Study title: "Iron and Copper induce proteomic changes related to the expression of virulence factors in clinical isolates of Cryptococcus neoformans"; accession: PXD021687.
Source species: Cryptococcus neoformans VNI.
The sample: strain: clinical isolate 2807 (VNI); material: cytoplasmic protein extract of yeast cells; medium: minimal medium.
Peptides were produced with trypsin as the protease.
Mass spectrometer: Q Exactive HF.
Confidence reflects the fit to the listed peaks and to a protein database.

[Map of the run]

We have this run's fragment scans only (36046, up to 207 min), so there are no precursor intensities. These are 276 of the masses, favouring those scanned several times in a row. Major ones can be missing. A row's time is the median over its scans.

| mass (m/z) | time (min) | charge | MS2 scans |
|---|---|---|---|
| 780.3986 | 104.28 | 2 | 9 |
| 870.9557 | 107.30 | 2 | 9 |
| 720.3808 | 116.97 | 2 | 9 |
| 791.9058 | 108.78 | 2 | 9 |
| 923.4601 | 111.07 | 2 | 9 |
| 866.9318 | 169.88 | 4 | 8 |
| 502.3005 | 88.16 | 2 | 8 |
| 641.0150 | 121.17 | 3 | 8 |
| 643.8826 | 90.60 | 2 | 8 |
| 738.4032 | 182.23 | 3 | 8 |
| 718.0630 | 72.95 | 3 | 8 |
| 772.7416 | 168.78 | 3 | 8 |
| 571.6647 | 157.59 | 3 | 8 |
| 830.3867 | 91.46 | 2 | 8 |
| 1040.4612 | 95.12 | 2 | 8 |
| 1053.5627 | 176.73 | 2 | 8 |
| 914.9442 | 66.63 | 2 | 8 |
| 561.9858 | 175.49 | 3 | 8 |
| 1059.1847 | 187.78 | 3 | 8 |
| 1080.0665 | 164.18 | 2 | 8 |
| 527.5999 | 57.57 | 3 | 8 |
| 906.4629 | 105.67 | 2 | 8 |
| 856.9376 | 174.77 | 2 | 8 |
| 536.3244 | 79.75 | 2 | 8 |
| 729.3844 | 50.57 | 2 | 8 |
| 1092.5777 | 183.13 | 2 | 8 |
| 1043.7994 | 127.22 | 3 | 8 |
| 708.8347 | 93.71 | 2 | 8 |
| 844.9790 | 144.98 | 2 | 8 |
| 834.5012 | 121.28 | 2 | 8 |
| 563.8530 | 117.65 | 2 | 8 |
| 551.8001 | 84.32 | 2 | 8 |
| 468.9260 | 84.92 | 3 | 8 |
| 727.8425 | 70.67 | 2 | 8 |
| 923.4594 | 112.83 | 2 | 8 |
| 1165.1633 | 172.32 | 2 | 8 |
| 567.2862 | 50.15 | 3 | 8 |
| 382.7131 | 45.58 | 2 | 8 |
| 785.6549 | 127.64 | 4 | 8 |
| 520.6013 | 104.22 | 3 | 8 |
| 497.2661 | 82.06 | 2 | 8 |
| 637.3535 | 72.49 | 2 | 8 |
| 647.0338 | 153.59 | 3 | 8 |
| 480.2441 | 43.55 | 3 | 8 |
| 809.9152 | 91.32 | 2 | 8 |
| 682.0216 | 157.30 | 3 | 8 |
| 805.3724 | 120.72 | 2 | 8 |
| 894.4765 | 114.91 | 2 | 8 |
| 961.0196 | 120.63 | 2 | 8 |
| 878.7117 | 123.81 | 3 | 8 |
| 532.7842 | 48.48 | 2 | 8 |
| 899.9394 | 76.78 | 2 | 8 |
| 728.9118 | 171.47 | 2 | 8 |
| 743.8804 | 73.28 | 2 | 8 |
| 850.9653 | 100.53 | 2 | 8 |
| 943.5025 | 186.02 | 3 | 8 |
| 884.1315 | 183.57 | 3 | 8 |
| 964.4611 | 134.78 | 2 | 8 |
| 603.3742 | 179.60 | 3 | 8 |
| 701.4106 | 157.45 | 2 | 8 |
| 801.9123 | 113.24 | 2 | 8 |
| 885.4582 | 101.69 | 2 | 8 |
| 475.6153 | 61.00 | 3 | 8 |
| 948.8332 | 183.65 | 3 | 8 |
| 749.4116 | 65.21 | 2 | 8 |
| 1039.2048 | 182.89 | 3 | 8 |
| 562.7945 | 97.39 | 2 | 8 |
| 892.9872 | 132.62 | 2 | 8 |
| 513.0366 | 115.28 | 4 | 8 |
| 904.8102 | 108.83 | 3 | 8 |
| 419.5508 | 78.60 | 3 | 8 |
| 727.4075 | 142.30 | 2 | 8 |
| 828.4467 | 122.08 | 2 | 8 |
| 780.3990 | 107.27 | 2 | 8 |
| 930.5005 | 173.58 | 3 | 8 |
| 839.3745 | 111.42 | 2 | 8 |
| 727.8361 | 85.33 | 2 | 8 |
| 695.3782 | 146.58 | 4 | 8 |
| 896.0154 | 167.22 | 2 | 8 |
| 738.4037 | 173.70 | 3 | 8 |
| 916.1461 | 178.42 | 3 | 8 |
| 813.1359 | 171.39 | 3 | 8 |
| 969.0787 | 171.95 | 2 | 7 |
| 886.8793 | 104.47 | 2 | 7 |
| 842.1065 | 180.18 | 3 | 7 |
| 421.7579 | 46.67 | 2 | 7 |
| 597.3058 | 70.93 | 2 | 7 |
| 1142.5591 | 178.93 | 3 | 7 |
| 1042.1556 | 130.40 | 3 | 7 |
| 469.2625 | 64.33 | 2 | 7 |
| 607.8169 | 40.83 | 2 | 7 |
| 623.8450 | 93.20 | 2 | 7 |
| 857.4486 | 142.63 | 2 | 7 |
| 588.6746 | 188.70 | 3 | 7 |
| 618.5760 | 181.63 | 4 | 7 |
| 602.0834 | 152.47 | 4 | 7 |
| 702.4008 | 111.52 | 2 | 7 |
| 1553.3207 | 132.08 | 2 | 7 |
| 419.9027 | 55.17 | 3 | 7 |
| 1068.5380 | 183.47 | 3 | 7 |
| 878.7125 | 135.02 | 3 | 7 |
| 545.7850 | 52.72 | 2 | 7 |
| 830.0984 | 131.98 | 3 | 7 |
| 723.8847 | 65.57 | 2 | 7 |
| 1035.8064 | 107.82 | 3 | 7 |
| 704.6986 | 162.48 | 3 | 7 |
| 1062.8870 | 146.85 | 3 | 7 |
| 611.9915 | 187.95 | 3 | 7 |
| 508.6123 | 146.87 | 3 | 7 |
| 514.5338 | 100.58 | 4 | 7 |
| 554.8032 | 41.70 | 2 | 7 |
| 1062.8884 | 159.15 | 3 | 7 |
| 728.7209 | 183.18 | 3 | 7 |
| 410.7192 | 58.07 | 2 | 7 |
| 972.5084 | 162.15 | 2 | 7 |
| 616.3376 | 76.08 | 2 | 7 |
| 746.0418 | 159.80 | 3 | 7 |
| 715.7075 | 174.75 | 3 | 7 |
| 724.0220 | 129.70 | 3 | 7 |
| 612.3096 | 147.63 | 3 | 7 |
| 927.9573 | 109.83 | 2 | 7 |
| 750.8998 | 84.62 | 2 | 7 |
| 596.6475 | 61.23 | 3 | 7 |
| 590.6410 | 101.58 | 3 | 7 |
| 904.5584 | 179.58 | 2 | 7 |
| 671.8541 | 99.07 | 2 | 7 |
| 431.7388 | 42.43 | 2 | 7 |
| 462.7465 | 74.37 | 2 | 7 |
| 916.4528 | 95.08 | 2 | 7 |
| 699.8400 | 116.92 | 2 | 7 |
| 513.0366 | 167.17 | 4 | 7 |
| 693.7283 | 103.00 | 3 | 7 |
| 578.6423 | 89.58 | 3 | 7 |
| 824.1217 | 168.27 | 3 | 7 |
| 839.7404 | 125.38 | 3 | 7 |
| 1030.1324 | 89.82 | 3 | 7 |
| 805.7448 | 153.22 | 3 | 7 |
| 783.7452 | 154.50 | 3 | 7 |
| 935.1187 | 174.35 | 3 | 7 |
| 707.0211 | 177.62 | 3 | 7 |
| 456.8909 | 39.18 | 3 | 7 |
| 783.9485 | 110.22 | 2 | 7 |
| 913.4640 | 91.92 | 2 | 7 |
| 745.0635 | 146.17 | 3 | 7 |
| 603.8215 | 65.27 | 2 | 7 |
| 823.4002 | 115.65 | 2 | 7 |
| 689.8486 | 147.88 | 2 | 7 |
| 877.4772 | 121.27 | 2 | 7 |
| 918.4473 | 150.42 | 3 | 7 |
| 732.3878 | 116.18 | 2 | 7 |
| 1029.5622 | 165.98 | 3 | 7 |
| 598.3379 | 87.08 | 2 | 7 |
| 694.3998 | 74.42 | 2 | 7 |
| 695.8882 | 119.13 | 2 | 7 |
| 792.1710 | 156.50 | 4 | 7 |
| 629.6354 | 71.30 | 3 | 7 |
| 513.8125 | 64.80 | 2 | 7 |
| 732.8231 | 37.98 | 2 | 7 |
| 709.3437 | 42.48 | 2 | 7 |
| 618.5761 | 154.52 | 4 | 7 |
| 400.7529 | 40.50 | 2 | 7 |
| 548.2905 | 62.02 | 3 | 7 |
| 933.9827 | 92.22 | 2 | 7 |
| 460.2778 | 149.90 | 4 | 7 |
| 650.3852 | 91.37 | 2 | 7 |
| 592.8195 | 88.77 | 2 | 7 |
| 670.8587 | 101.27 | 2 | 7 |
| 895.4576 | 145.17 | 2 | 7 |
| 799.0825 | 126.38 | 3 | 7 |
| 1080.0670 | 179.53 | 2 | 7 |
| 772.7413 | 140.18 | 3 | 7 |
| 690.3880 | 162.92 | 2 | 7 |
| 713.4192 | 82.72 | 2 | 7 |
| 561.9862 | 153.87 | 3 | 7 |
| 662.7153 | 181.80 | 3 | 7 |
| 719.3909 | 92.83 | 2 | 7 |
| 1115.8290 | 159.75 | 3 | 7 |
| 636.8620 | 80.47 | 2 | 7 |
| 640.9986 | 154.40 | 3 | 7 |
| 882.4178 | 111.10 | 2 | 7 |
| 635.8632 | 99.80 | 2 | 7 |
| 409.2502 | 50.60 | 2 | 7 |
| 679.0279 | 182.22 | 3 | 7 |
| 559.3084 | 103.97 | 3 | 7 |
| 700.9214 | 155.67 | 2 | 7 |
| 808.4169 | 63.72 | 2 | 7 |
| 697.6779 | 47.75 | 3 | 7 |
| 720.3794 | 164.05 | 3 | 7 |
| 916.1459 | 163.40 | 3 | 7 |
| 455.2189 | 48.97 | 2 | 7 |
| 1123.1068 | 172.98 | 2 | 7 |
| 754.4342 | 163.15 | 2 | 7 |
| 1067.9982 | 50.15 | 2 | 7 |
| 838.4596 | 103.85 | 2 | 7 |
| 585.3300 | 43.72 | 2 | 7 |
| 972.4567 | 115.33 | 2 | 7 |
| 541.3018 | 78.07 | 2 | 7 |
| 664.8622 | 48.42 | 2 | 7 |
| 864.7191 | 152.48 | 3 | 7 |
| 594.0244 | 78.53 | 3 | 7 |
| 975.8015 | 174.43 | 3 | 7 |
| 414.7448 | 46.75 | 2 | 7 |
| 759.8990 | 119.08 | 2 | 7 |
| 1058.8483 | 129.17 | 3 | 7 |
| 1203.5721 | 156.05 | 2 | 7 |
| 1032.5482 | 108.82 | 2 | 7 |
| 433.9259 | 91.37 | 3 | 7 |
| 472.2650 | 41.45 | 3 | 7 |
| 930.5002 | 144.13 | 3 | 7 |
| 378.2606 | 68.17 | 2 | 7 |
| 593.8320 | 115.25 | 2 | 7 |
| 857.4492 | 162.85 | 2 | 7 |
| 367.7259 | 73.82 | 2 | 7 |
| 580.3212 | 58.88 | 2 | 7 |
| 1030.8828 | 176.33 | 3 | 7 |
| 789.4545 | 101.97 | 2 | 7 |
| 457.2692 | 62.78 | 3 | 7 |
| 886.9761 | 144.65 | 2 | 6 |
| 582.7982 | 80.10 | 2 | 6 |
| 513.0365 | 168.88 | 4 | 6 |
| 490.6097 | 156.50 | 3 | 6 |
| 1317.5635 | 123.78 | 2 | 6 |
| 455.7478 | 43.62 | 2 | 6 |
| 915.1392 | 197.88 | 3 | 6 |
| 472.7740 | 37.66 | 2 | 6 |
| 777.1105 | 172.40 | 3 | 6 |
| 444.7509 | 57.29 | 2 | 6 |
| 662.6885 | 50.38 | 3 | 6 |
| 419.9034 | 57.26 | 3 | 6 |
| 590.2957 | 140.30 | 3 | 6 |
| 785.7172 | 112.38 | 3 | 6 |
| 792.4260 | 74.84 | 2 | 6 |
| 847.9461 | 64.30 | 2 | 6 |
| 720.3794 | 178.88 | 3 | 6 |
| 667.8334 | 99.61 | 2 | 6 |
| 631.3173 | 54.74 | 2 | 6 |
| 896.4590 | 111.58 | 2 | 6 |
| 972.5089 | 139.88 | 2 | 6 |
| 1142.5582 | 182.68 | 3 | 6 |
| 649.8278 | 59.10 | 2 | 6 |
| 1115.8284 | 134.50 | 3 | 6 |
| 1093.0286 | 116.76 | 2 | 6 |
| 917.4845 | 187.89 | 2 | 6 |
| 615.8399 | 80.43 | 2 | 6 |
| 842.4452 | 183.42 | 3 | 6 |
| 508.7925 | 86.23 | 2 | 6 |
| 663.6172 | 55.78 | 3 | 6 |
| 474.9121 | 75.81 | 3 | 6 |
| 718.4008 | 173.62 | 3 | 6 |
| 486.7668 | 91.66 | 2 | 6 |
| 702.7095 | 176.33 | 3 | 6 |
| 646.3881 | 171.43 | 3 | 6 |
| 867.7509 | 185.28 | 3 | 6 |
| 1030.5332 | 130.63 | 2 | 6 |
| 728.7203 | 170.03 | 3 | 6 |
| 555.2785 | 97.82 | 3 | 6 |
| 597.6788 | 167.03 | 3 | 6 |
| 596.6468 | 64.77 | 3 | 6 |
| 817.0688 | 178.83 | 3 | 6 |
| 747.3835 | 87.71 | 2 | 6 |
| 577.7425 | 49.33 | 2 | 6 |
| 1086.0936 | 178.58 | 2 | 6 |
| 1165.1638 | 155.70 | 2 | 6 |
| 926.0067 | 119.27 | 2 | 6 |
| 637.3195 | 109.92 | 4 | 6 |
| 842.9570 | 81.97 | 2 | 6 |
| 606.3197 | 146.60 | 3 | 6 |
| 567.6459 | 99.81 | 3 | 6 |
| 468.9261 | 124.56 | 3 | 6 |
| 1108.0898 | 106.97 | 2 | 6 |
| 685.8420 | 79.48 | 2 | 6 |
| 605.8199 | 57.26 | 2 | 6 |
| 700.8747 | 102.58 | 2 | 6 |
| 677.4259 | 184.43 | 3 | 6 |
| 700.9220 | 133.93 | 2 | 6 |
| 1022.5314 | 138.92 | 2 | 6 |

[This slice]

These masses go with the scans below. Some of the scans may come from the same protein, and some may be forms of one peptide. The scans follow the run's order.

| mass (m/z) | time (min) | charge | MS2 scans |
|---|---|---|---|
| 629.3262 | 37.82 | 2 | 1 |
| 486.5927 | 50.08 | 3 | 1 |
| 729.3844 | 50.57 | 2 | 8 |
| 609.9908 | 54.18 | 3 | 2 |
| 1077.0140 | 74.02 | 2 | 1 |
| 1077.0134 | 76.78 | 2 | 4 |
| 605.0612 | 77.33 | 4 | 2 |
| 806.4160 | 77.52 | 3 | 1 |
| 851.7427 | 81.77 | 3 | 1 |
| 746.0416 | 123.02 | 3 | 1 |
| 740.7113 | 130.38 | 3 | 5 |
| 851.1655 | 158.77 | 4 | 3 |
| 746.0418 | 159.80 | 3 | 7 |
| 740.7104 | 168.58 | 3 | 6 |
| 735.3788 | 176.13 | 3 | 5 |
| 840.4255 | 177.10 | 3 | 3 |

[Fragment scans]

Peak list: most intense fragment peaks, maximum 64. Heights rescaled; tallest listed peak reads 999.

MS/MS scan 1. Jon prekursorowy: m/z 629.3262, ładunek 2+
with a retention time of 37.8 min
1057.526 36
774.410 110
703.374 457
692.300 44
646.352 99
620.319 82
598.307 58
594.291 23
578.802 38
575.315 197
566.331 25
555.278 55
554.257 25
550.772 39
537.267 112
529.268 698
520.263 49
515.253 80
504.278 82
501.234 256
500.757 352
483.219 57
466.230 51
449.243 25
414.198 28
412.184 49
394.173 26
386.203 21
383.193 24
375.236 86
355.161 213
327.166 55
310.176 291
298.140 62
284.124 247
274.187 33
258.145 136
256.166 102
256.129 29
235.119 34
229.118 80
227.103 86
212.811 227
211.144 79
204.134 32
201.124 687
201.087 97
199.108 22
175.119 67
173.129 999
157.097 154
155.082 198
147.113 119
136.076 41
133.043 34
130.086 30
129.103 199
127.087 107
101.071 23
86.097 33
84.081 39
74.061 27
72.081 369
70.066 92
Fragment ions:
mz,ion
70.07,immonium P
72.08,immonium V
74.06,a1+
127.09,GP-CO internal
129.10,VG-CO internal
155.08,GP internal
157.10,VG internal
173.13,a2+
175.12,y1+
199.11,PE-CO internal
201.09,EA internal
201.12,b2+
227.10,PE internal
258.15,b3+
274.19,y2+
284.12,GPE internal
298.14,PEA internal
355.16,GPEA internal
375.24,y3+
383.19,VGPE internal
466.23,b5-H2O+
500.76,y10++
504.28,y4+
520.26,y11-H2O++
529.27,y11++
537.27,b6-H2O+
555.28,b6+
575.32,y5+
578.80,y12++
594.29,b7-H2O+
620.32,prec-H2O++
646.35,y6+
703.37,y7+
774.41,y8+
1057.53,y11+
Ranked matches:
- TVGPEAGAAETVR (0.99)
Source protein: Catalase (CNAG_05256, J9VJW0)

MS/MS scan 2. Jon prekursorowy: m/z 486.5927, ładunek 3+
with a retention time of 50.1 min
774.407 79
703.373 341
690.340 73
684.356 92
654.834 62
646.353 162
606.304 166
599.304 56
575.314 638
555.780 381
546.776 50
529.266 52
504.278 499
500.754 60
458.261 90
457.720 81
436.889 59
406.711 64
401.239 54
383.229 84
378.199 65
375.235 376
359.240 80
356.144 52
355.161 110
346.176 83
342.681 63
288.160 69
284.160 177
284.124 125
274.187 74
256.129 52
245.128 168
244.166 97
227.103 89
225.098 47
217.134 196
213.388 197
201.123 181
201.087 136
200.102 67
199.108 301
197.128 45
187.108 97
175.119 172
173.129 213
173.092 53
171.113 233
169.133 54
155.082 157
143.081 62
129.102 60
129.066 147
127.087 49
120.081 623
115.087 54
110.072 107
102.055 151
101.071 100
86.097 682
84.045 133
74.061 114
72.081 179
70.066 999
Relative to scan 1, the neutral mass is about 200.12 Da heavier. Shared peaks include that scan's y3+, y4+, y5+, y6+, y7+, y8+, y10++ and y11++. Shifted by that mass: that scan's b2+ to 401.24 (b4+ here), b3+ to 458.26 (b5+ here).
Fragment ions:
mz,ion
70.07,immonium P
72.08,immonium V
74.06,immonium T
84.05,immonium E-H2O
86.10,immonium L/I
101.07,AG-CO internal
102.06,immonium E
115.09,AA-CO internal
127.09,GP-CO internal
129.07,AG internal
143.08,AA internal
155.08,GP internal
173.09,EA-CO internal
173.13,a2+
175.12,y1+
199.11,PE-CO internal
200.10,AGA internal
201.09,EA internal
201.12,b2+
227.10,PE internal
274.19,y2+
284.12,GPE internal
284.16,b3-H2O+
288.16,y5++
355.16,GPEA internal
375.24,y3+
383.23,b4-H2O+
401.24,b4+
458.26,b5+
500.75,y10++
504.28,y4+
529.27,y11++
575.31,y5+
646.35,y6+
684.36,b7+
703.37,y7+
774.41,y8+
Ranked matches:
- ISTVGPEAGAAETVR (0.99)
Source protein: Catalase (CNAG_05256, J9VJW0)

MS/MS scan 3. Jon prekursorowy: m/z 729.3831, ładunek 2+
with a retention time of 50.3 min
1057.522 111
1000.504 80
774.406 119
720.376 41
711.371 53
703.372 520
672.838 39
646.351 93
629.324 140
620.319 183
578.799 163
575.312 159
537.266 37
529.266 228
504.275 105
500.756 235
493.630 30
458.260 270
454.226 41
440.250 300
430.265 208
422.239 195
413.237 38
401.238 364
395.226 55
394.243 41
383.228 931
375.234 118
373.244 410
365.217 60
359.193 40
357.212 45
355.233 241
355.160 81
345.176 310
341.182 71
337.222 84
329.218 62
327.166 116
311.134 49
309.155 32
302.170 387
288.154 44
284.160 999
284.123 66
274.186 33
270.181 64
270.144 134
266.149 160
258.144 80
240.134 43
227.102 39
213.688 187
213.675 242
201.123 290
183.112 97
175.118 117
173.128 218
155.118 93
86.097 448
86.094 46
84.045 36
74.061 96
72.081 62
The same neutral mass as scan 2, in a different charge state and at about the same time. The peaks in common include that scan's y3+, y4+, y5+, y6+, y7+, y8+, y10++ and y11++.
Fragment ions:
mz,ion
72.08,immonium V
74.06,immonium T
84.05,immonium E-H2O
86.10,immonium L/I
173.13,a2+
175.12,y1+
183.11,b2-H2O+
201.12,b2+
227.10,PE internal
240.13,TVG-H2O internal
258.14,TVG internal
270.14,STV-H2O internal
274.19,y2+
284.12,GPE internal
284.16,b3-H2O+
288.15,STV internal
302.17,b3+
345.18,STVG internal
355.16,GPEA internal
373.24,a4+
375.23,y3+
383.23,b4-H2O+
401.24,b4+
430.27,a5+
440.25,b5-H2O+
458.26,b5+
500.76,y10++
504.28,y4+
529.27,y11++
575.31,y5+
578.80,y12++
620.32,y13-H2O++
629.32,y13++
646.35,y6+
672.84,y14++
703.37,y7+
720.38,prec-H2O++
774.41,y8+
1000.50,y10+
1057.52,y11+
Ranked matches:
- ISTVGPEAGAAETVR (0.99)
Source protein: Catalase (CNAG_05256, J9VJW0)

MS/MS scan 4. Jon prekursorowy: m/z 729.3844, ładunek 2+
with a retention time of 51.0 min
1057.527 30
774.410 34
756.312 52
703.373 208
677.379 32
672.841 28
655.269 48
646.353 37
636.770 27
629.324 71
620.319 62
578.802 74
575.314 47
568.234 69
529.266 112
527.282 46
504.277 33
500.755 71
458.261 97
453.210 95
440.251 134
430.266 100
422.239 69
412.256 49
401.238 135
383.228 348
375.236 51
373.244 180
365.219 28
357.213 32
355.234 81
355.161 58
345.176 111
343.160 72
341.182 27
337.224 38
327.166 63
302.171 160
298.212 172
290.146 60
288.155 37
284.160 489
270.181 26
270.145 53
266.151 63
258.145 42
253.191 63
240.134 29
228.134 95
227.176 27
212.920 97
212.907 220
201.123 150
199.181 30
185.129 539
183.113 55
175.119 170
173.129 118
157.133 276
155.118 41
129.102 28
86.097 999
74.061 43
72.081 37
The same neutral mass as scan 2, at another charge. The peaks in common include scan 2's y3+, y4+, y5+, y6+, y7+, y8+, y10++ and y11++.
Fragment ions:
mz,ion
72.08,immonium V
74.06,immonium T
86.10,immonium L/I
173.13,a2+
175.12,y1+
183.11,b2-H2O+
201.12,b2+
240.13,TVG-H2O internal
258.15,TVG internal
270.15,STV-H2O internal
284.16,b3-H2O+
288.16,STV internal
302.17,b3+
345.18,STVG internal
355.16,GPEA internal
373.24,a4+
375.24,y3+
383.23,b4-H2O+
401.24,b4+
430.27,a5+
440.25,b5-H2O+
458.26,b5+
500.76,y10++
504.28,y4+
529.27,y11++
575.31,y5+
578.80,y12++
620.32,y13-H2O++
629.32,y13++
646.35,y6+
672.84,y14++
703.37,y7+
774.41,y8+
1057.53,y11+
Ranked matches:
- ISTVGPEAGAAETVR (0.99)
Source protein: Catalase (CNAG_05256, J9VJW0)
Apparently also in the isolation window: ALINDSSTSDYDR/2 at m/z 728.83, with b2+ 185.13, y2+ 290.15, b3+ 298.21, b4+ 412.26, y3+ 453.21, b5+ 527.28, y4+ 568.23, y5+ 655.27, y6+ 756.31

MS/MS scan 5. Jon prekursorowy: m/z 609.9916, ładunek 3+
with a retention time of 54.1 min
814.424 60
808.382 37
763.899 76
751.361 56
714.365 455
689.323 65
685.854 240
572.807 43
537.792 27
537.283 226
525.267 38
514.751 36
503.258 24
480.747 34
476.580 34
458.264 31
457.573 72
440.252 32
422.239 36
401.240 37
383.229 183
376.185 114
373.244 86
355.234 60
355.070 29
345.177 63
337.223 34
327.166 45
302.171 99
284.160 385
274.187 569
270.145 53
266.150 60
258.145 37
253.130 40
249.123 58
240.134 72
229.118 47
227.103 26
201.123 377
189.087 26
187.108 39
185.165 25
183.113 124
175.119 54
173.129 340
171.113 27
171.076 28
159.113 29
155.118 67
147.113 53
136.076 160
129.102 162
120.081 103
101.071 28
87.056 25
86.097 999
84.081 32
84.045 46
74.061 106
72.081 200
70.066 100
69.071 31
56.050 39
Compared with scan 2, the neutral mass is about 370.20 Da heavier. Shared peaks include that scan's b2+, b4+, b5+, y1+ and y2+. Moved by the same mass, divided by the ion's charge: that scan's y10++ to 685.85 (y13++ here), y11++ to 714.37 (y14++ here).
Fragment ions:
mz,ion
70.07,immonium P
72.08,immonium V
74.06,immonium T
84.05,immonium E-H2O
86.10,immonium L/I
171.08,ST-H2O internal
173.13,a2+
175.12,y1+
183.11,b2-H2O+
189.09,ST internal
201.12,b2+
227.10,PE internal
240.13,TVG-H2O internal
258.15,TVG internal
274.19,y2+
284.16,b3-H2O+
302.17,b3+
345.18,STVG internal
373.24,a4+
383.23,b4-H2O+
401.24,b4+
440.25,b5-H2O+
458.26,b5+
537.28,y10++
572.81,y11++
685.85,y13++
714.37,y14++
763.90,y15++
814.42,y16++
Ranked matches:
- ISTVGPEAGAAETVRDVR (0.90)
Source protein: Catalase (CNAG_05256, J9VJW0)

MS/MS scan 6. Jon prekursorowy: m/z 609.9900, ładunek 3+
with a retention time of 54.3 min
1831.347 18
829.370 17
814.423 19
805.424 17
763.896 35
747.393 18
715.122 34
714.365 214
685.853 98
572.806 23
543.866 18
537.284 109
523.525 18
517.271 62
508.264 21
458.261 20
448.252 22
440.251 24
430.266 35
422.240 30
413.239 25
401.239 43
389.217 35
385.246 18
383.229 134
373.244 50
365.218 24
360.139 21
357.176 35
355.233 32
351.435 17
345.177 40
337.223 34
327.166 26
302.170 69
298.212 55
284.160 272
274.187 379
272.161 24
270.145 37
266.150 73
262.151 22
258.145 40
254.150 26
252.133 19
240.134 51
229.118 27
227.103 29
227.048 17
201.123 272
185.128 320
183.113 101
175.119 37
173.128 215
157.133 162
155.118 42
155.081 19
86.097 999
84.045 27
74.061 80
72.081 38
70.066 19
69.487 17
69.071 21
The same precursor as scan 5 and at about the same time. Shared peaks include that scan's y1+, y2+, y10++, y11++, y13++, y14++, y15++ and y16++.
Fragment ions:
mz,ion
70.07,immonium P
72.08,immonium V
74.06,immonium T
84.05,immonium E-H2O
86.10,immonium L/I
155.08,GP internal
173.13,a2+
175.12,y1+
183.11,b2-H2O+
201.12,b2+
227.10,PE internal
240.13,TVG-H2O internal
254.15,VGP internal
258.15,TVG internal
274.19,y2+
284.16,b3-H2O+
302.17,b3+
345.18,STVG internal
373.24,a4+
383.23,b4-H2O+
389.22,y3+
401.24,b4+
430.27,a5+
440.25,b5-H2O+
458.26,b5+
537.28,y10++
572.81,y11++
685.85,y13++
714.37,y14++
763.90,y15++
805.42,y16-H2O++
814.42,y16++
Ranked matches:
- ISTVGPEAGAAETVRDVR (0.99)
Source protein: Catalase (CNAG_05256, J9VJW0)

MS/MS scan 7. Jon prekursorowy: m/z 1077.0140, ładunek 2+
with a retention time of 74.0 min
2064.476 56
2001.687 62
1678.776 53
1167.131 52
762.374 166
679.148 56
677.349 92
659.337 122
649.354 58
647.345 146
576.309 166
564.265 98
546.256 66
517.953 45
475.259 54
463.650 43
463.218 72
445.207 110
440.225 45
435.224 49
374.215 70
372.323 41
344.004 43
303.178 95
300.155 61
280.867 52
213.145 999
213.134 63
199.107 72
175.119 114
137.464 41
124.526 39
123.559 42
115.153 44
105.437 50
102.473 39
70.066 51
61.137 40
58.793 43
Fragment ions:
mz,ion
70.07,immonium P
175.12,y1+
199.11,b2+
300.16,b3+
303.18,y2+
374.22,y3+
435.22,a4+
445.21,b4-H2O+
463.22,b4+
475.26,y4+
546.26,b5-H2O+
564.27,b5+
576.31,y5+
647.35,y6+
649.35,a6+
659.34,b6-H2O+
677.35,b6+
762.37,y7+
Ranked matches:
- TPTYTLSEGC[+57.0215]PIADATTAQR (0.99)
Source protein: Catalase (CNAG_05256, J9VJW0)

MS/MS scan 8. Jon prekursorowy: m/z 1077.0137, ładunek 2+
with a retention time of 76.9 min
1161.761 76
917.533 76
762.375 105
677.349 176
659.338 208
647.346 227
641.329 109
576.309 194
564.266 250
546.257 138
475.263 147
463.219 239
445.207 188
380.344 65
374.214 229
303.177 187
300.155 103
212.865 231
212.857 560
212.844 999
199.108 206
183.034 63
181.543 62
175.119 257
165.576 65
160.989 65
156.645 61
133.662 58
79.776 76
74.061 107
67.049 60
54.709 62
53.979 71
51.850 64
The same precursor as scan 7, but 3 min later. Recurring here: that scan's b6+, y1+, y2+, y3+, y4+, y5+, y6+ and y7+.
Fragment ions:
mz,ion
74.06,a1+
175.12,y1+
199.11,b2+
300.16,b3+
303.18,y2+
374.21,y3+
445.21,b4-H2O+
463.22,b4+
475.26,y4+
546.26,b5-H2O+
564.27,b5+
576.31,y5+
647.35,y6+
659.34,b6-H2O+
677.35,b6+
762.38,y7+
Ranked matches:
- TPTYTLSEGC[+57.0215]PIADATTAQR (0.99)
Source protein: Catalase (CNAG_05256, J9VJW0)

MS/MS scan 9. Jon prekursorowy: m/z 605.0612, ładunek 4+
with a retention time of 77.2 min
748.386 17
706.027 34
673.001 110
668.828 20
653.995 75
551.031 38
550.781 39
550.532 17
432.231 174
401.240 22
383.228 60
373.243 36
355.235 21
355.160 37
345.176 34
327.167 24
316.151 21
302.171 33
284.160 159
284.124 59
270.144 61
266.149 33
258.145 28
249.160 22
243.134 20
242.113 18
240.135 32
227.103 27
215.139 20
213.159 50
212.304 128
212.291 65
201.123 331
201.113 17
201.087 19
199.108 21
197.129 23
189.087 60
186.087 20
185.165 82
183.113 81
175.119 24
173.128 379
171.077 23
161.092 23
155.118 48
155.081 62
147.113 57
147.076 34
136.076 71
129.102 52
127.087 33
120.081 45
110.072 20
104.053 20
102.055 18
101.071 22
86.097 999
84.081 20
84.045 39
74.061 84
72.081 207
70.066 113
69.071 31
Relative to scan 5, this peptide measures about 589.26 Da heavier. Recurring here: scan 5's b2+, b3+ and b4+.
Fragment ions:
mz,ion
70.07,immonium P
72.08,immonium V
74.06,y1++
84.05,immonium E-H2O
84.08,immonium K-NH3
86.10,immonium L/I
102.06,immonium E
104.05,immonium M
127.09,GP-CO internal
129.10,y1-H2O+
147.11,y1+
155.08,GP internal
161.09,ST-CO internal
171.08,ST-H2O internal
173.13,a2+
183.11,b2-H2O+
189.09,ST internal
199.11,PE-CO internal
201.09,EA internal
201.12,b2+
227.10,PE internal
240.14,TVG-H2O internal
258.15,TVG internal
284.12,GPE internal
284.16,b3-H2O+
302.17,b3+
345.18,STVG internal
355.16,GPEA internal
373.24,a4+
383.23,b4-H2O+
401.24,b4+
432.23,y7++
654.00,y18+++
673.00,y19+++
706.03,y20+++
Ranked matches:
- ISTVGPEAGAAETVRDVRGWSMK (0.90)
Source protein: Catalase (CNAG_05256, J9VJW0)

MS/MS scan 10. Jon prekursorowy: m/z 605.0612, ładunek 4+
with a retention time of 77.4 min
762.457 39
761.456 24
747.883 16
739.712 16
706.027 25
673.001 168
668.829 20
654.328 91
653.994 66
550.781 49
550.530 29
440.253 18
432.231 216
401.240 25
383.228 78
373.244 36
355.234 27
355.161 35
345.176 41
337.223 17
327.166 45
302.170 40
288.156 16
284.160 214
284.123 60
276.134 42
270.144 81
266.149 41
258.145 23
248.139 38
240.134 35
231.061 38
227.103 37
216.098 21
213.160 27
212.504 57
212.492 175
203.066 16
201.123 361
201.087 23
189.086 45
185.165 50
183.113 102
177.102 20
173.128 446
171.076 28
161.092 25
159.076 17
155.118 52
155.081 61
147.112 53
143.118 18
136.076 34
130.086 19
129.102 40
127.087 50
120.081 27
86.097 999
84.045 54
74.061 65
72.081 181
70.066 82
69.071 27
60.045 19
The same precursor as scan 9 and at about the same time. Recurring here: scan 9's b3+, b4+, y1+, y1++, y7++, y18+++, y19+++ and y20+++.
Fragment ions:
mz,ion
60.05,immonium S
70.07,immonium P
72.08,immonium V
74.06,y1++
84.05,immonium E-H2O
86.10,immonium L/I
127.09,GP-CO internal
129.10,y1-H2O+
130.09,y1-NH3+
147.11,y1+
155.08,GP internal
161.09,ST-CO internal
171.08,ST-H2O internal
173.13,a2+
183.11,b2-H2O+
189.09,ST internal
201.09,EA internal
201.12,b2+
227.10,PE internal
240.13,TVG-H2O internal
258.15,TVG internal
270.14,STV-H2O internal
276.13,y4++
284.12,GPE internal
284.16,b3-H2O+
288.16,STV internal
302.17,b3+
345.18,STVG internal
355.16,GPEA internal
373.24,a4+
383.23,b4-H2O+
401.24,b4+
432.23,y7++
440.25,b5-H2O+
653.99,y18+++
654.33,y18+++ 13C
673.00,y19+++
706.03,y20+++
739.71,y21+++
Ranked matches:
- ISTVGPEAGAAETVRDVRGWSMK (0.90)
Source protein: Catalase (CNAG_05256, J9VJW0)

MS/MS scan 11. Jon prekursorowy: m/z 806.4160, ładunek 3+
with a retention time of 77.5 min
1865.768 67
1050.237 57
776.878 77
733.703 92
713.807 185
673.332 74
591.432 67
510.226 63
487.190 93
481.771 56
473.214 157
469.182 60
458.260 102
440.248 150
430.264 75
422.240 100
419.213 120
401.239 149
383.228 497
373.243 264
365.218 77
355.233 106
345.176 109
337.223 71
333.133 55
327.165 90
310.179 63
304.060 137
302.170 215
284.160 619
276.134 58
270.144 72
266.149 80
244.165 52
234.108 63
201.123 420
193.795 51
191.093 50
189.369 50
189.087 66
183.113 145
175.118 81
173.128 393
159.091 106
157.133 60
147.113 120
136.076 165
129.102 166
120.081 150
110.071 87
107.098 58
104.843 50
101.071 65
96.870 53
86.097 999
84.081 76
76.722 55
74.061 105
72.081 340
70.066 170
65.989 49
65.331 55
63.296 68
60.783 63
Same neutral mass as scan 9, at another charge and at about the same time. Recurring here: scan 9's b2+, b3+, b4+, y1+ and y1++.
Fragment ions:
mz,ion
70.07,immonium P
72.08,immonium V
74.06,y1++
84.08,immonium K-NH3
86.10,immonium L/I
129.10,y1-H2O+
147.11,y1+
159.09,immonium W
173.13,a2+
183.11,b2-H2O+
189.09,ST internal
201.12,b2+
276.13,y4++
284.16,b3-H2O+
302.17,b3+
345.18,STVG internal
373.24,a4+
383.23,b4-H2O+
401.24,b4+
430.26,a5+
440.25,b5-H2O+
458.26,b5+
Ranked matches:
- ISTVGPEAGAAETVRDVRGWSMK (0.90)
Source protein: Catalase (CNAG_05256, J9VJW0)

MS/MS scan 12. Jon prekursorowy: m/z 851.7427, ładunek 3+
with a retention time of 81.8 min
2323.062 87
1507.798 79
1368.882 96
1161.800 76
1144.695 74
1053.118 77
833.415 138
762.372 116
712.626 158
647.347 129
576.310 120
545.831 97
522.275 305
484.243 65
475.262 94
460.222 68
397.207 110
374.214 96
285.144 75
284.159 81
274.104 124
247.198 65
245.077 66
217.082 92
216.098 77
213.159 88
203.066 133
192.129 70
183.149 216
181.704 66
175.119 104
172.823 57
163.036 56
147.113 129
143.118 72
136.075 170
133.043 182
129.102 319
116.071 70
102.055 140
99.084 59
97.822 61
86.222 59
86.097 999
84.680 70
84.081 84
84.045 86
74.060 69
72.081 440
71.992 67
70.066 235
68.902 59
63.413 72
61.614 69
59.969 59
Against scan 7, this peptide measures about 400.19 Da heavier. Recurring here: scan 7's y1+, y3+, y4+, y5+, y6+ and y7+.
Fragment ions:
mz,ion
70.07,immonium P
74.06,immonium T
84.05,immonium E-H2O
84.08,immonium K-NH3
86.10,immonium L/I
102.06,immonium E
116.07,a1+
133.04,immonium C(cam)
136.08,immonium Y
175.12,y1+
274.10,SEG internal
374.21,y3+
397.21,PIAD internal
475.26,y4+
484.24,b4-H2O+
522.28,y10++
576.31,y5+
647.35,y6+
762.37,y7+
833.42,y8+
Ranked matches:
- [+42.0106]-TEKTPTYTLSEGC[+57.0215]PIADATTAQR (0.85)
Source protein: Catalase (CNAG_05256, J9VJW0)

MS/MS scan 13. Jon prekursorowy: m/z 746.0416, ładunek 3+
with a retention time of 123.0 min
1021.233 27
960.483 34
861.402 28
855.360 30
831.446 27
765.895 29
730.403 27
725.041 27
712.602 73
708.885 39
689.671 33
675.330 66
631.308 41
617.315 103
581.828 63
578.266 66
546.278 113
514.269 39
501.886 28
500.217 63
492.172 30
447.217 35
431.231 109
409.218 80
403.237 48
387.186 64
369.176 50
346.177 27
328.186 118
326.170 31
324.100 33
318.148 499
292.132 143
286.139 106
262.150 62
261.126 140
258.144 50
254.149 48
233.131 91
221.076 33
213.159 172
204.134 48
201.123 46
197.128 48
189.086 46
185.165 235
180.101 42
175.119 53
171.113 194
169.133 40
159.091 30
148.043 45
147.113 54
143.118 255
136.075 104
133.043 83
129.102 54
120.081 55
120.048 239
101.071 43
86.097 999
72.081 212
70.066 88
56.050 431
Fragment ions:
mz,ion
86.10,immonium L/I
101.07,immonium Q
120.08,immonium F
143.12,a2+
171.11,b2+
175.12,y1+
233.13,LM[+15.9949]-CO internal
254.15,b3-CH4SO+
261.13,LM[+15.9949] internal
262.15,y2+
318.15,b3+
403.24,a4+
409.22,y3+
431.23,b4+
492.17,M[+15.9949]QDT internal
514.27,b5-CH4SO+
546.28,y4+
578.27,b5+
617.32,y5+
730.40,y6+
765.90,y13++
831.45,y7+
960.48,y8+
Ranked matches:
- GLM[+15.9949]LM[+15.9949]QDTQLIETLAHFSR (0.99)
Source protein: Catalase (CNAG_05256, J9VJW0)
Apparently also in the isolation window: DGITMLWDLNEGK/2 at m/z 746.36, with y1+ 147.11, y2+ 204.13, b3+ 286.14, b4+ 387.19, y4+ 447.22, b6+ 631.31, y6+ 675.33

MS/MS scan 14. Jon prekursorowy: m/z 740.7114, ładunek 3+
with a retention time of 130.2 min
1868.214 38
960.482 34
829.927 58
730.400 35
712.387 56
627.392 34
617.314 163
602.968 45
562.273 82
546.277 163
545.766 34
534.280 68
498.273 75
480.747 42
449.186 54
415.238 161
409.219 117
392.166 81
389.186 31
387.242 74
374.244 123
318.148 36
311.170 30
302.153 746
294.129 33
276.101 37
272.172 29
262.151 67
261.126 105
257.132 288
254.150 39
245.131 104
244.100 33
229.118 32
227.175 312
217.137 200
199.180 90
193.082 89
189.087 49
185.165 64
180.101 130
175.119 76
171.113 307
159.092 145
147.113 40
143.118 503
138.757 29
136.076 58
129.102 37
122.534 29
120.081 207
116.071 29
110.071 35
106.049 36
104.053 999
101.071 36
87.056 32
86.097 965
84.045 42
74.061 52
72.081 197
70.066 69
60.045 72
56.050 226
Compared with scan 13, the neutral mass is about 15.99 Da lighter. Recurring here: that scan's b2+, y1+, y2+, y3+, y4+, y5+, y6+ and y8+. Shifted by that mass: scan 13's b3+ to 302.15, b4+ to 415.24, b5+ to 562.27.
Fragment ions:
mz,ion
60.05,immonium S
74.06,immonium T
84.05,immonium E-H2O
86.10,immonium L/I
101.07,immonium Q
104.05,immonium M
110.07,immonium H
120.08,immonium F
143.12,a2+
171.11,b2+
175.12,y1+
199.18,LI-CO internal
217.14,LM-CO internal
227.18,LI internal
245.13,LM internal
261.13,LM[+15.9949] internal
262.15,y2+
276.10,M[+15.9949]Q internal
302.15,b3+
387.24,a4+
389.19,LM[+15.9949]Q internal
392.17,MLM[+15.9949] internal
409.22,y3+
415.24,b4+
480.75,y8++
498.27,b5-CH4SO+
534.28,a5+
546.28,y4+
562.27,b5+
617.31,y5+
712.39,y6-H2O+
730.40,y6+
829.93,y14++
960.48,y8+
Ranked matches:
- GLMLM[+15.9949]QDTQLIETLAHFSR (0.98)
Source protein: Catalase (CNAG_05256, J9VJW0)

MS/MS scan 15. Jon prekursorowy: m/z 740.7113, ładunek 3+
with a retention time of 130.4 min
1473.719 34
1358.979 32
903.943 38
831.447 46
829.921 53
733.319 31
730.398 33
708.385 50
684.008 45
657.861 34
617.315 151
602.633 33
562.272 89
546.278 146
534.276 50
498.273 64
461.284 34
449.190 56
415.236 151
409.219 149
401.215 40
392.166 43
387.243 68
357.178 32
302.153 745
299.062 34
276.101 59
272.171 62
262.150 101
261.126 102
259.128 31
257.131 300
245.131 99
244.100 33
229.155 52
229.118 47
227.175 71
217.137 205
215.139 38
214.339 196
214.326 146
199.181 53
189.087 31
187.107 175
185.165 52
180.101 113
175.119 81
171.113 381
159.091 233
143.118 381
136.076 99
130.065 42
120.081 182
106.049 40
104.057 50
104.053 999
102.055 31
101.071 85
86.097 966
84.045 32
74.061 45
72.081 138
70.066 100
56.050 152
The same precursor as scan 14 and at about the same time. Shared peaks include that scan's b5+, y1+, y2+, y3+, y4+, y5+, y6+ and y14++.
Fragment ions:
mz,ion
74.06,immonium T
84.05,immonium E-H2O
86.10,immonium L/I
101.07,immonium Q
102.06,immonium E
104.05,immonium M
120.08,immonium F
143.12,a2+
171.11,b2+
175.12,y1+
199.18,LI-CO internal
215.14,TL internal
217.14,LM-CO internal
227.18,LI internal
245.13,LM internal
261.13,LM[+15.9949] internal
262.15,y2+
276.10,M[+15.9949]Q internal
302.15,b3+
387.24,a4+
392.17,MLM[+15.9949] internal
409.22,y3+
415.24,b4+
498.27,b5-CH4SO+
534.28,a5+
546.28,y4+
562.27,b5+
617.32,y5+
657.86,y11++
684.01,y17+++
708.39,y12++
730.40,y6+
829.92,y14++
831.45,y7+
Ranked matches:
- GLMLM[+15.9949]QDTQLIETLAHFSR (0.99)
Source protein: Catalase (CNAG_05256, J9VJW0)

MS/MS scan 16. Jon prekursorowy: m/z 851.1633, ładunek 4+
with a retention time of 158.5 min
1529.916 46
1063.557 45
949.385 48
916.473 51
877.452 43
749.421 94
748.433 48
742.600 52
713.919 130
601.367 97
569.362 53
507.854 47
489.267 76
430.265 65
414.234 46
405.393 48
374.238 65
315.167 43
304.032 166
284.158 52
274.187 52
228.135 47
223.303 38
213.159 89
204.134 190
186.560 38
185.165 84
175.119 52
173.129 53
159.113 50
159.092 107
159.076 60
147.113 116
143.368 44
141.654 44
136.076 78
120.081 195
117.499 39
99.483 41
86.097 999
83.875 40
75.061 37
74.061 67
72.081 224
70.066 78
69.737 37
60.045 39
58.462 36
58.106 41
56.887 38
Fragment ions:
mz,ion
60.05,immonium S
72.08,immonium V
74.06,y1++
86.10,immonium L/I
120.08,immonium F
147.11,y1+
159.08,AS internal
159.09,immonium W
159.11,y3++
173.13,a2+
204.13,y2+
228.14,LN internal
315.17,SAVG internal
374.24,y4+
601.37,y6+
748.43,y7+
Ranked matches:
- TVHASAVGAWGEFEVTHDNSDITSAAFLNGIGK (0.60)
Source protein: Catalase (CNAG_05256, J9VJW0), if the peptide is right

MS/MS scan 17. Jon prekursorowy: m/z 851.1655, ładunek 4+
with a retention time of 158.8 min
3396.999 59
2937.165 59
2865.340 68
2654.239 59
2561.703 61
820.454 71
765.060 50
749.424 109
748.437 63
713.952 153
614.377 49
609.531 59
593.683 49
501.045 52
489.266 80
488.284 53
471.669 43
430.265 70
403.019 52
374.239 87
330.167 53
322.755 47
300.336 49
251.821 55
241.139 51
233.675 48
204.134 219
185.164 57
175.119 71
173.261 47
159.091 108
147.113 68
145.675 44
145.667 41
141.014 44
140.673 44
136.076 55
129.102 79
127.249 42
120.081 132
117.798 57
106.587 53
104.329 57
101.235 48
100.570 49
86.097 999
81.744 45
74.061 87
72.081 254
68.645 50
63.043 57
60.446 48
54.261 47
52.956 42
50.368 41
Fragment ions:
mz,ion
72.08,immonium V
74.06,y1++
86.10,immonium L/I
120.08,immonium F
129.10,y1-H2O+
147.11,y1+
159.09,immonium W
204.13,y2+
330.17,EVT internal
374.24,y4+
488.28,y5+
748.44,y7+
2654.24,b26+
Ranked matches:
- TVHASAVGAWGEFEVTHDNSDITSAAFLNGIGK (0.60)
Source protein: Catalase (CNAG_05256, J9VJW0), if the peptide is right

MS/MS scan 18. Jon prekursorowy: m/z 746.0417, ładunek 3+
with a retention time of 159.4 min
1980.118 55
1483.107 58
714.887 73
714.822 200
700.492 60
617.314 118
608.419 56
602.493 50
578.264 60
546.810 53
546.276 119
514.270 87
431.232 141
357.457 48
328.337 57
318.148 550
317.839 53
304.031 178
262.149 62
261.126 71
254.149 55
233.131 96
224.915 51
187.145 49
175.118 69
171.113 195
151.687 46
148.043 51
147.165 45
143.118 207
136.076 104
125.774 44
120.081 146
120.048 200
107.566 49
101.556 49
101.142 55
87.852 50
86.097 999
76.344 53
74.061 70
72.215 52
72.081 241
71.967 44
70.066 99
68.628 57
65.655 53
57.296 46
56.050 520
The same precursor as scan 13, but 36 min later. Shared peaks include that scan's b2+, b3+, b4+, b5+, y1+, y2+, y4+ and y5+.
Fragment ions:
mz,ion
74.06,immonium T
86.10,immonium L/I
120.08,immonium F
143.12,a2+
171.11,b2+
175.12,y1+
233.13,LM[+15.9949]-CO internal
254.15,b3-CH4SO+
261.13,LM[+15.9949] internal
262.15,y2+
318.15,b3+
431.23,b4+
514.27,b5-CH4SO+
546.28,y4+
578.26,b5+
617.31,y5+
Ranked matches:
- GLM[+15.9949]LM[+15.9949]QDTQLIETLAHFSR (0.90)
Source protein: Catalase (CNAG_05256, J9VJW0)

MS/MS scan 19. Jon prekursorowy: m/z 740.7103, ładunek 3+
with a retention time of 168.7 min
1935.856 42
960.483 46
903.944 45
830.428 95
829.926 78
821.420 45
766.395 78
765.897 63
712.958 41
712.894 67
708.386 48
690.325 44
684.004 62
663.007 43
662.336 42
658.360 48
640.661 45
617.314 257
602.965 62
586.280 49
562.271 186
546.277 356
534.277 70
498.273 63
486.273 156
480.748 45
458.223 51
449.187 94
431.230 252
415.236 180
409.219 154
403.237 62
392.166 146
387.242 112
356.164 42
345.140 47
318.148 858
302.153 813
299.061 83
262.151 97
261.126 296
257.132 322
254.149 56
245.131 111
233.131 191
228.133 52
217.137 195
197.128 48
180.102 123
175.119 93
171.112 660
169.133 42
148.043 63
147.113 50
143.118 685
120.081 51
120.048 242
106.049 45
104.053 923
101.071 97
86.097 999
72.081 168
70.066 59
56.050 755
The same precursor as scan 15, but 38 min later. Recurring here: scan 15's y1+, y2+, y3+, y4+, y5+, y12++, y14++ and y17+++.
Fragment ions:
mz,ion
86.10,immonium L/I
101.07,immonium Q
104.05,immonium M
120.08,immonium F
143.12,a2+
171.11,b2+
175.12,y1+
217.14,LM-CO internal
233.13,LM[+15.9949]-CO internal
245.13,LM internal
261.13,LM[+15.9949] internal
262.15,y2+
302.15,b3+
345.14,QDT internal
387.24,a4+
392.17,MLM[+15.9949] internal
409.22,y3+
415.24,b4+
458.22,DTQL internal
480.75,y8++
498.27,b5-CH4SO+
534.28,a5+
546.28,y4+
562.27,b5+
617.31,y5+
662.34,a6+
684.00,y17+++
690.33,b6+
708.39,y12++
765.90,y13++
766.40,y13++ 13C
821.42,y14-NH3++
829.93,y14++
830.43,y14++ 13C
960.48,y8+
Ranked matches:
- GLMLM[+15.9949]QDTQLIETLAHFSR (0.65)
- GLM[+15.9949]LMQDTQLIETLAHFSR (0.35)
Source protein: Catalase (CNAG_05256, J9VJW0)

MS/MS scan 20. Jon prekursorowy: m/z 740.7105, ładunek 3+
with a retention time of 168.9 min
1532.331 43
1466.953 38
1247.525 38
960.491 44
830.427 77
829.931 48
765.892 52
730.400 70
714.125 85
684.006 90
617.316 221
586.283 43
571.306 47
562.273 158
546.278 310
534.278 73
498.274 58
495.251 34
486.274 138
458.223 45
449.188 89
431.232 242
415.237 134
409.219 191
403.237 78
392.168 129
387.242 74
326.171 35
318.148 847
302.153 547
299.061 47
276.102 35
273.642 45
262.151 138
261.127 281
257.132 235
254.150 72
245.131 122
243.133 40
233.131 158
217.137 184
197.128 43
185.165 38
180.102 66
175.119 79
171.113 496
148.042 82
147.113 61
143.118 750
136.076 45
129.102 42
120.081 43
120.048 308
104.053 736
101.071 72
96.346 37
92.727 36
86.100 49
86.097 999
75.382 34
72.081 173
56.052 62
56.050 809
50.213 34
The same precursor as scan 15, but 38 min later. The peaks in common include scan 15's y1+, y2+, y3+, y4+, y5+, y6+, y14++ and y17+++.
Fragment ions:
mz,ion
86.10,immonium L/I
101.07,immonium Q
104.05,immonium M
120.08,immonium F
143.12,a2+
171.11,b2+
175.12,y1+
217.14,LM-CO internal
233.13,LM[+15.9949]-CO internal
243.13,IE internal
245.13,LM internal
261.13,LM[+15.9949] internal
262.15,y2+
273.64,y4++
276.10,M[+15.9949]Q internal
302.15,b3+
387.24,a4+
392.17,MLM[+15.9949] internal
409.22,y3+
415.24,b4+
458.22,DTQL internal
498.27,b5-CH4SO+
534.28,a5+
546.28,y4+
562.27,b5+
617.32,y5+
684.01,y17+++
730.40,y6+
765.89,y13++
829.93,y14++
830.43,y14++ 13C
960.49,y8+
Ranked matches:
- GLMLM[+15.9949]QDTQLIETLAHFSR (0.65)
- GLM[+15.9949]LMQDTQLIETLAHFSR (0.30)
Source protein: Catalase (CNAG_05256, J9VJW0)

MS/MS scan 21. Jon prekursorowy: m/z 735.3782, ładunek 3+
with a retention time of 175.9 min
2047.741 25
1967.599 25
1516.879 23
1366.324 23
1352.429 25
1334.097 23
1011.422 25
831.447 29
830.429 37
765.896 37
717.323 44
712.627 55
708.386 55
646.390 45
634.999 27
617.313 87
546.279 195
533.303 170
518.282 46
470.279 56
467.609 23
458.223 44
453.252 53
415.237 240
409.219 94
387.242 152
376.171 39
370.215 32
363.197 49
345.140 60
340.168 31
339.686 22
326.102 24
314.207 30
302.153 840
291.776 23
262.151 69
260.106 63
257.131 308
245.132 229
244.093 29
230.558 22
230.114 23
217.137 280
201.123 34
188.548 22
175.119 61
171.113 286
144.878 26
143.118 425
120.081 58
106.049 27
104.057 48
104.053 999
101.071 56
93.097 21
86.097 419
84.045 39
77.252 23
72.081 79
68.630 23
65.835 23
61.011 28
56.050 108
Relative to scan 15, the neutral mass is about 16.00 Da lighter. Shared peaks include scan 15's b3+, b4+, y1+, y2+, y3+, y5+, y7+ and y12++. Shifted by that mass: scan 15's b5+ to 546.28.
Fragment ions:
mz,ion
84.05,immonium E-H2O
86.10,immonium L/I
101.07,immonium Q
104.05,immonium M
120.08,immonium F
143.12,a2+
171.11,b2+
175.12,y1+
217.14,LM-CO internal
230.11,TQ internal
244.09,QD internal
245.13,LM internal
260.11,MQ internal
262.15,y2+
302.15,b3+
345.14,QDT internal
376.17,MLM internal
387.24,a4+
409.22,y3+
415.24,b4+
458.22,DTQL internal
518.28,a5+
546.28,b5+
617.31,y5+
635.00,y16+++
708.39,y12++
765.90,y13++
831.45,y7+
Ranked matches:
- GLMLMQDTQLIETLAHFSR (0.99)
Source protein: Catalase (CNAG_05256, J9VJW0)

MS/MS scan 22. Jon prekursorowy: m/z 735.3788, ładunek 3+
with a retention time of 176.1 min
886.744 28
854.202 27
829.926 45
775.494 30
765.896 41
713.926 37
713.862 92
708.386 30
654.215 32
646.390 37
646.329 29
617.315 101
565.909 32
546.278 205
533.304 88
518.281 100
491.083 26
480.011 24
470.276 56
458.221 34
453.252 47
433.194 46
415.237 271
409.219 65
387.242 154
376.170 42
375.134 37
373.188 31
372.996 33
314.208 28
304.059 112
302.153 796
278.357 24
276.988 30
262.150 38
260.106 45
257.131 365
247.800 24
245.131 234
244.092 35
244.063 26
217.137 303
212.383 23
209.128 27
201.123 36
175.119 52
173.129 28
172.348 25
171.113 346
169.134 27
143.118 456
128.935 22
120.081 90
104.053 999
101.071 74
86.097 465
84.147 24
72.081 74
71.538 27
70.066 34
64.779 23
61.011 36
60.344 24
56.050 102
Same precursor as scan 21 and at about the same time. Recurring here: that scan's b4+, b5+, y1+, y2+, y3+, y5+, y12++ and y13++.
Fragment ions:
mz,ion
86.10,immonium L/I
101.07,immonium Q
104.05,immonium M
120.08,immonium F
143.12,a2+
171.11,b2+
175.12,y1+
217.14,LM-CO internal
244.09,QD internal
245.13,LM internal
260.11,MQ internal
262.15,y2+
302.15,b3+
373.19,LMQ internal
375.13,MQD internal
376.17,MLM internal
387.24,a4+
409.22,y3+
415.24,b4+
458.22,DTQL internal
518.28,a5+
546.28,b5+
617.32,y5+
708.39,y12++
765.90,y13++
829.93,y14++
Ranked matches:
- GLMLMQDTQLIETLAHFSR (0.99)
Source protein: Catalase (CNAG_05256, J9VJW0)

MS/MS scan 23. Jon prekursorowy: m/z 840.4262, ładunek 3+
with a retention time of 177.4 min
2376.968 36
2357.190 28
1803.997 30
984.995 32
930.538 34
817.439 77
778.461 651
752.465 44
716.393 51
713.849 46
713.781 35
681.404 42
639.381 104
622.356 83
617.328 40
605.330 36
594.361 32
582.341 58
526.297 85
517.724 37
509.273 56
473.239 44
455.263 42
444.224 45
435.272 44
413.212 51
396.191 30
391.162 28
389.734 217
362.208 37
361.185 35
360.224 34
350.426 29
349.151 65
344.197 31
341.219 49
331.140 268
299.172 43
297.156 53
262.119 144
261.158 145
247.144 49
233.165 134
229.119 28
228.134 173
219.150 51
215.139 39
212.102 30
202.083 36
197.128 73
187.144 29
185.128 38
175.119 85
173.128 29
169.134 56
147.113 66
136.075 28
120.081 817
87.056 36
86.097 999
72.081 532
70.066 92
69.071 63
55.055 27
Fragment ions:
mz,ion
70.07,immonium P
72.08,immonium V
86.10,immonium L/I
87.06,immonium N
120.08,immonium F
169.13,PV-CO internal
175.12,y1+
197.13,PV internal
202.08,NS internal
219.15,FV-CO internal
233.17,a2+
247.14,FV internal
261.16,b2+
262.12,FN internal
331.14,FNS-H2O internal
344.20,b3-H2O+
349.15,FNS internal
361.19,VFN internal
362.21,b3+
389.73,y6++
391.16,QDF internal
435.27,y3+
473.24,b4-H2O+
582.34,y4+
681.40,y5+
778.46,y6+
Ranked matches:
- IFTEEGNQDFVFNSIPVFFIR (0.90)
Source protein: Catalase (CNAG_05256, J9VJW0)

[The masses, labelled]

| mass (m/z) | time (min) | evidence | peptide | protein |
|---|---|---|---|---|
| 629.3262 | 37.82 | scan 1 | TVGPEAGAAETVR | Catalase (J9VJW0) |
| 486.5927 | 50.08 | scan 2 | ISTVGPEAGAAETVR | Catalase (J9VJW0) |
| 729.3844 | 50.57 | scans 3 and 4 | ISTVGPEAGAAETVR | Catalase (J9VJW0) |
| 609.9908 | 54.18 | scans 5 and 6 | ISTVGPEAGAAETVRDVR | Catalase (J9VJW0) |
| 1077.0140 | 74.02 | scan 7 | TPTYTLSEGC[+57.0215]PIADATTAQR | Catalase (J9VJW0) |
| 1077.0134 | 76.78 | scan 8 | TPTYTLSEGC[+57.0215]PIADATTAQR | Catalase (J9VJW0) |
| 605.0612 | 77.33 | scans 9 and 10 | ISTVGPEAGAAETVRDVRGWSMK | Catalase (J9VJW0) |
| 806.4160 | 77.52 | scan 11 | ISTVGPEAGAAETVRDVRGWSMK | Catalase (J9VJW0) |
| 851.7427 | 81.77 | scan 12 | [+42.0106]-TEKTPTYTLSEGC[+57.0215]PIADATTAQR | Catalase (J9VJW0) |
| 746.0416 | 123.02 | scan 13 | GLM[+15.9949]LM[+15.9949]QDTQLIETLAHFSR | Catalase (J9VJW0) |
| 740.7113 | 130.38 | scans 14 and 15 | GLMLM[+15.9949]QDTQLIETLAHFSR | Catalase (J9VJW0) |
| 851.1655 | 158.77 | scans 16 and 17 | TVHASAVGAWGEFEVTHDNSDITSAAFLNGIGK (uncertain) | Catalase (J9VJW0), if the peptide is right |
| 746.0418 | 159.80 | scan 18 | GLM[+15.9949]LM[+15.9949]QDTQLIETLAHFSR | Catalase (J9VJW0) |
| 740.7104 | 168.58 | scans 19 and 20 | GLMLM[+15.9949]QDTQLIETLAHFSR (site uncertain) | Catalase (J9VJW0) |
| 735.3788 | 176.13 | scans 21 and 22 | GLMLMQDTQLIETLAHFSR | Catalase (J9VJW0) |
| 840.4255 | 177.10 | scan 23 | IFTEEGNQDFVFNSIPVFFIR | Catalase (J9VJW0) |

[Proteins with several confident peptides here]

- Scans 1, 2, 3, 4, 5, 6, 7, 8, 9, 10, 11, 12, 13, 14, 15, 18, 19, 20, 21, 22 and 23: 8 peptides of Catalase (CNAG_05256, J9VJW0). These scans cover residues 2-24, 32-50 and 97-140 of its 498 residues. Scans 16 and 17 may belong here too.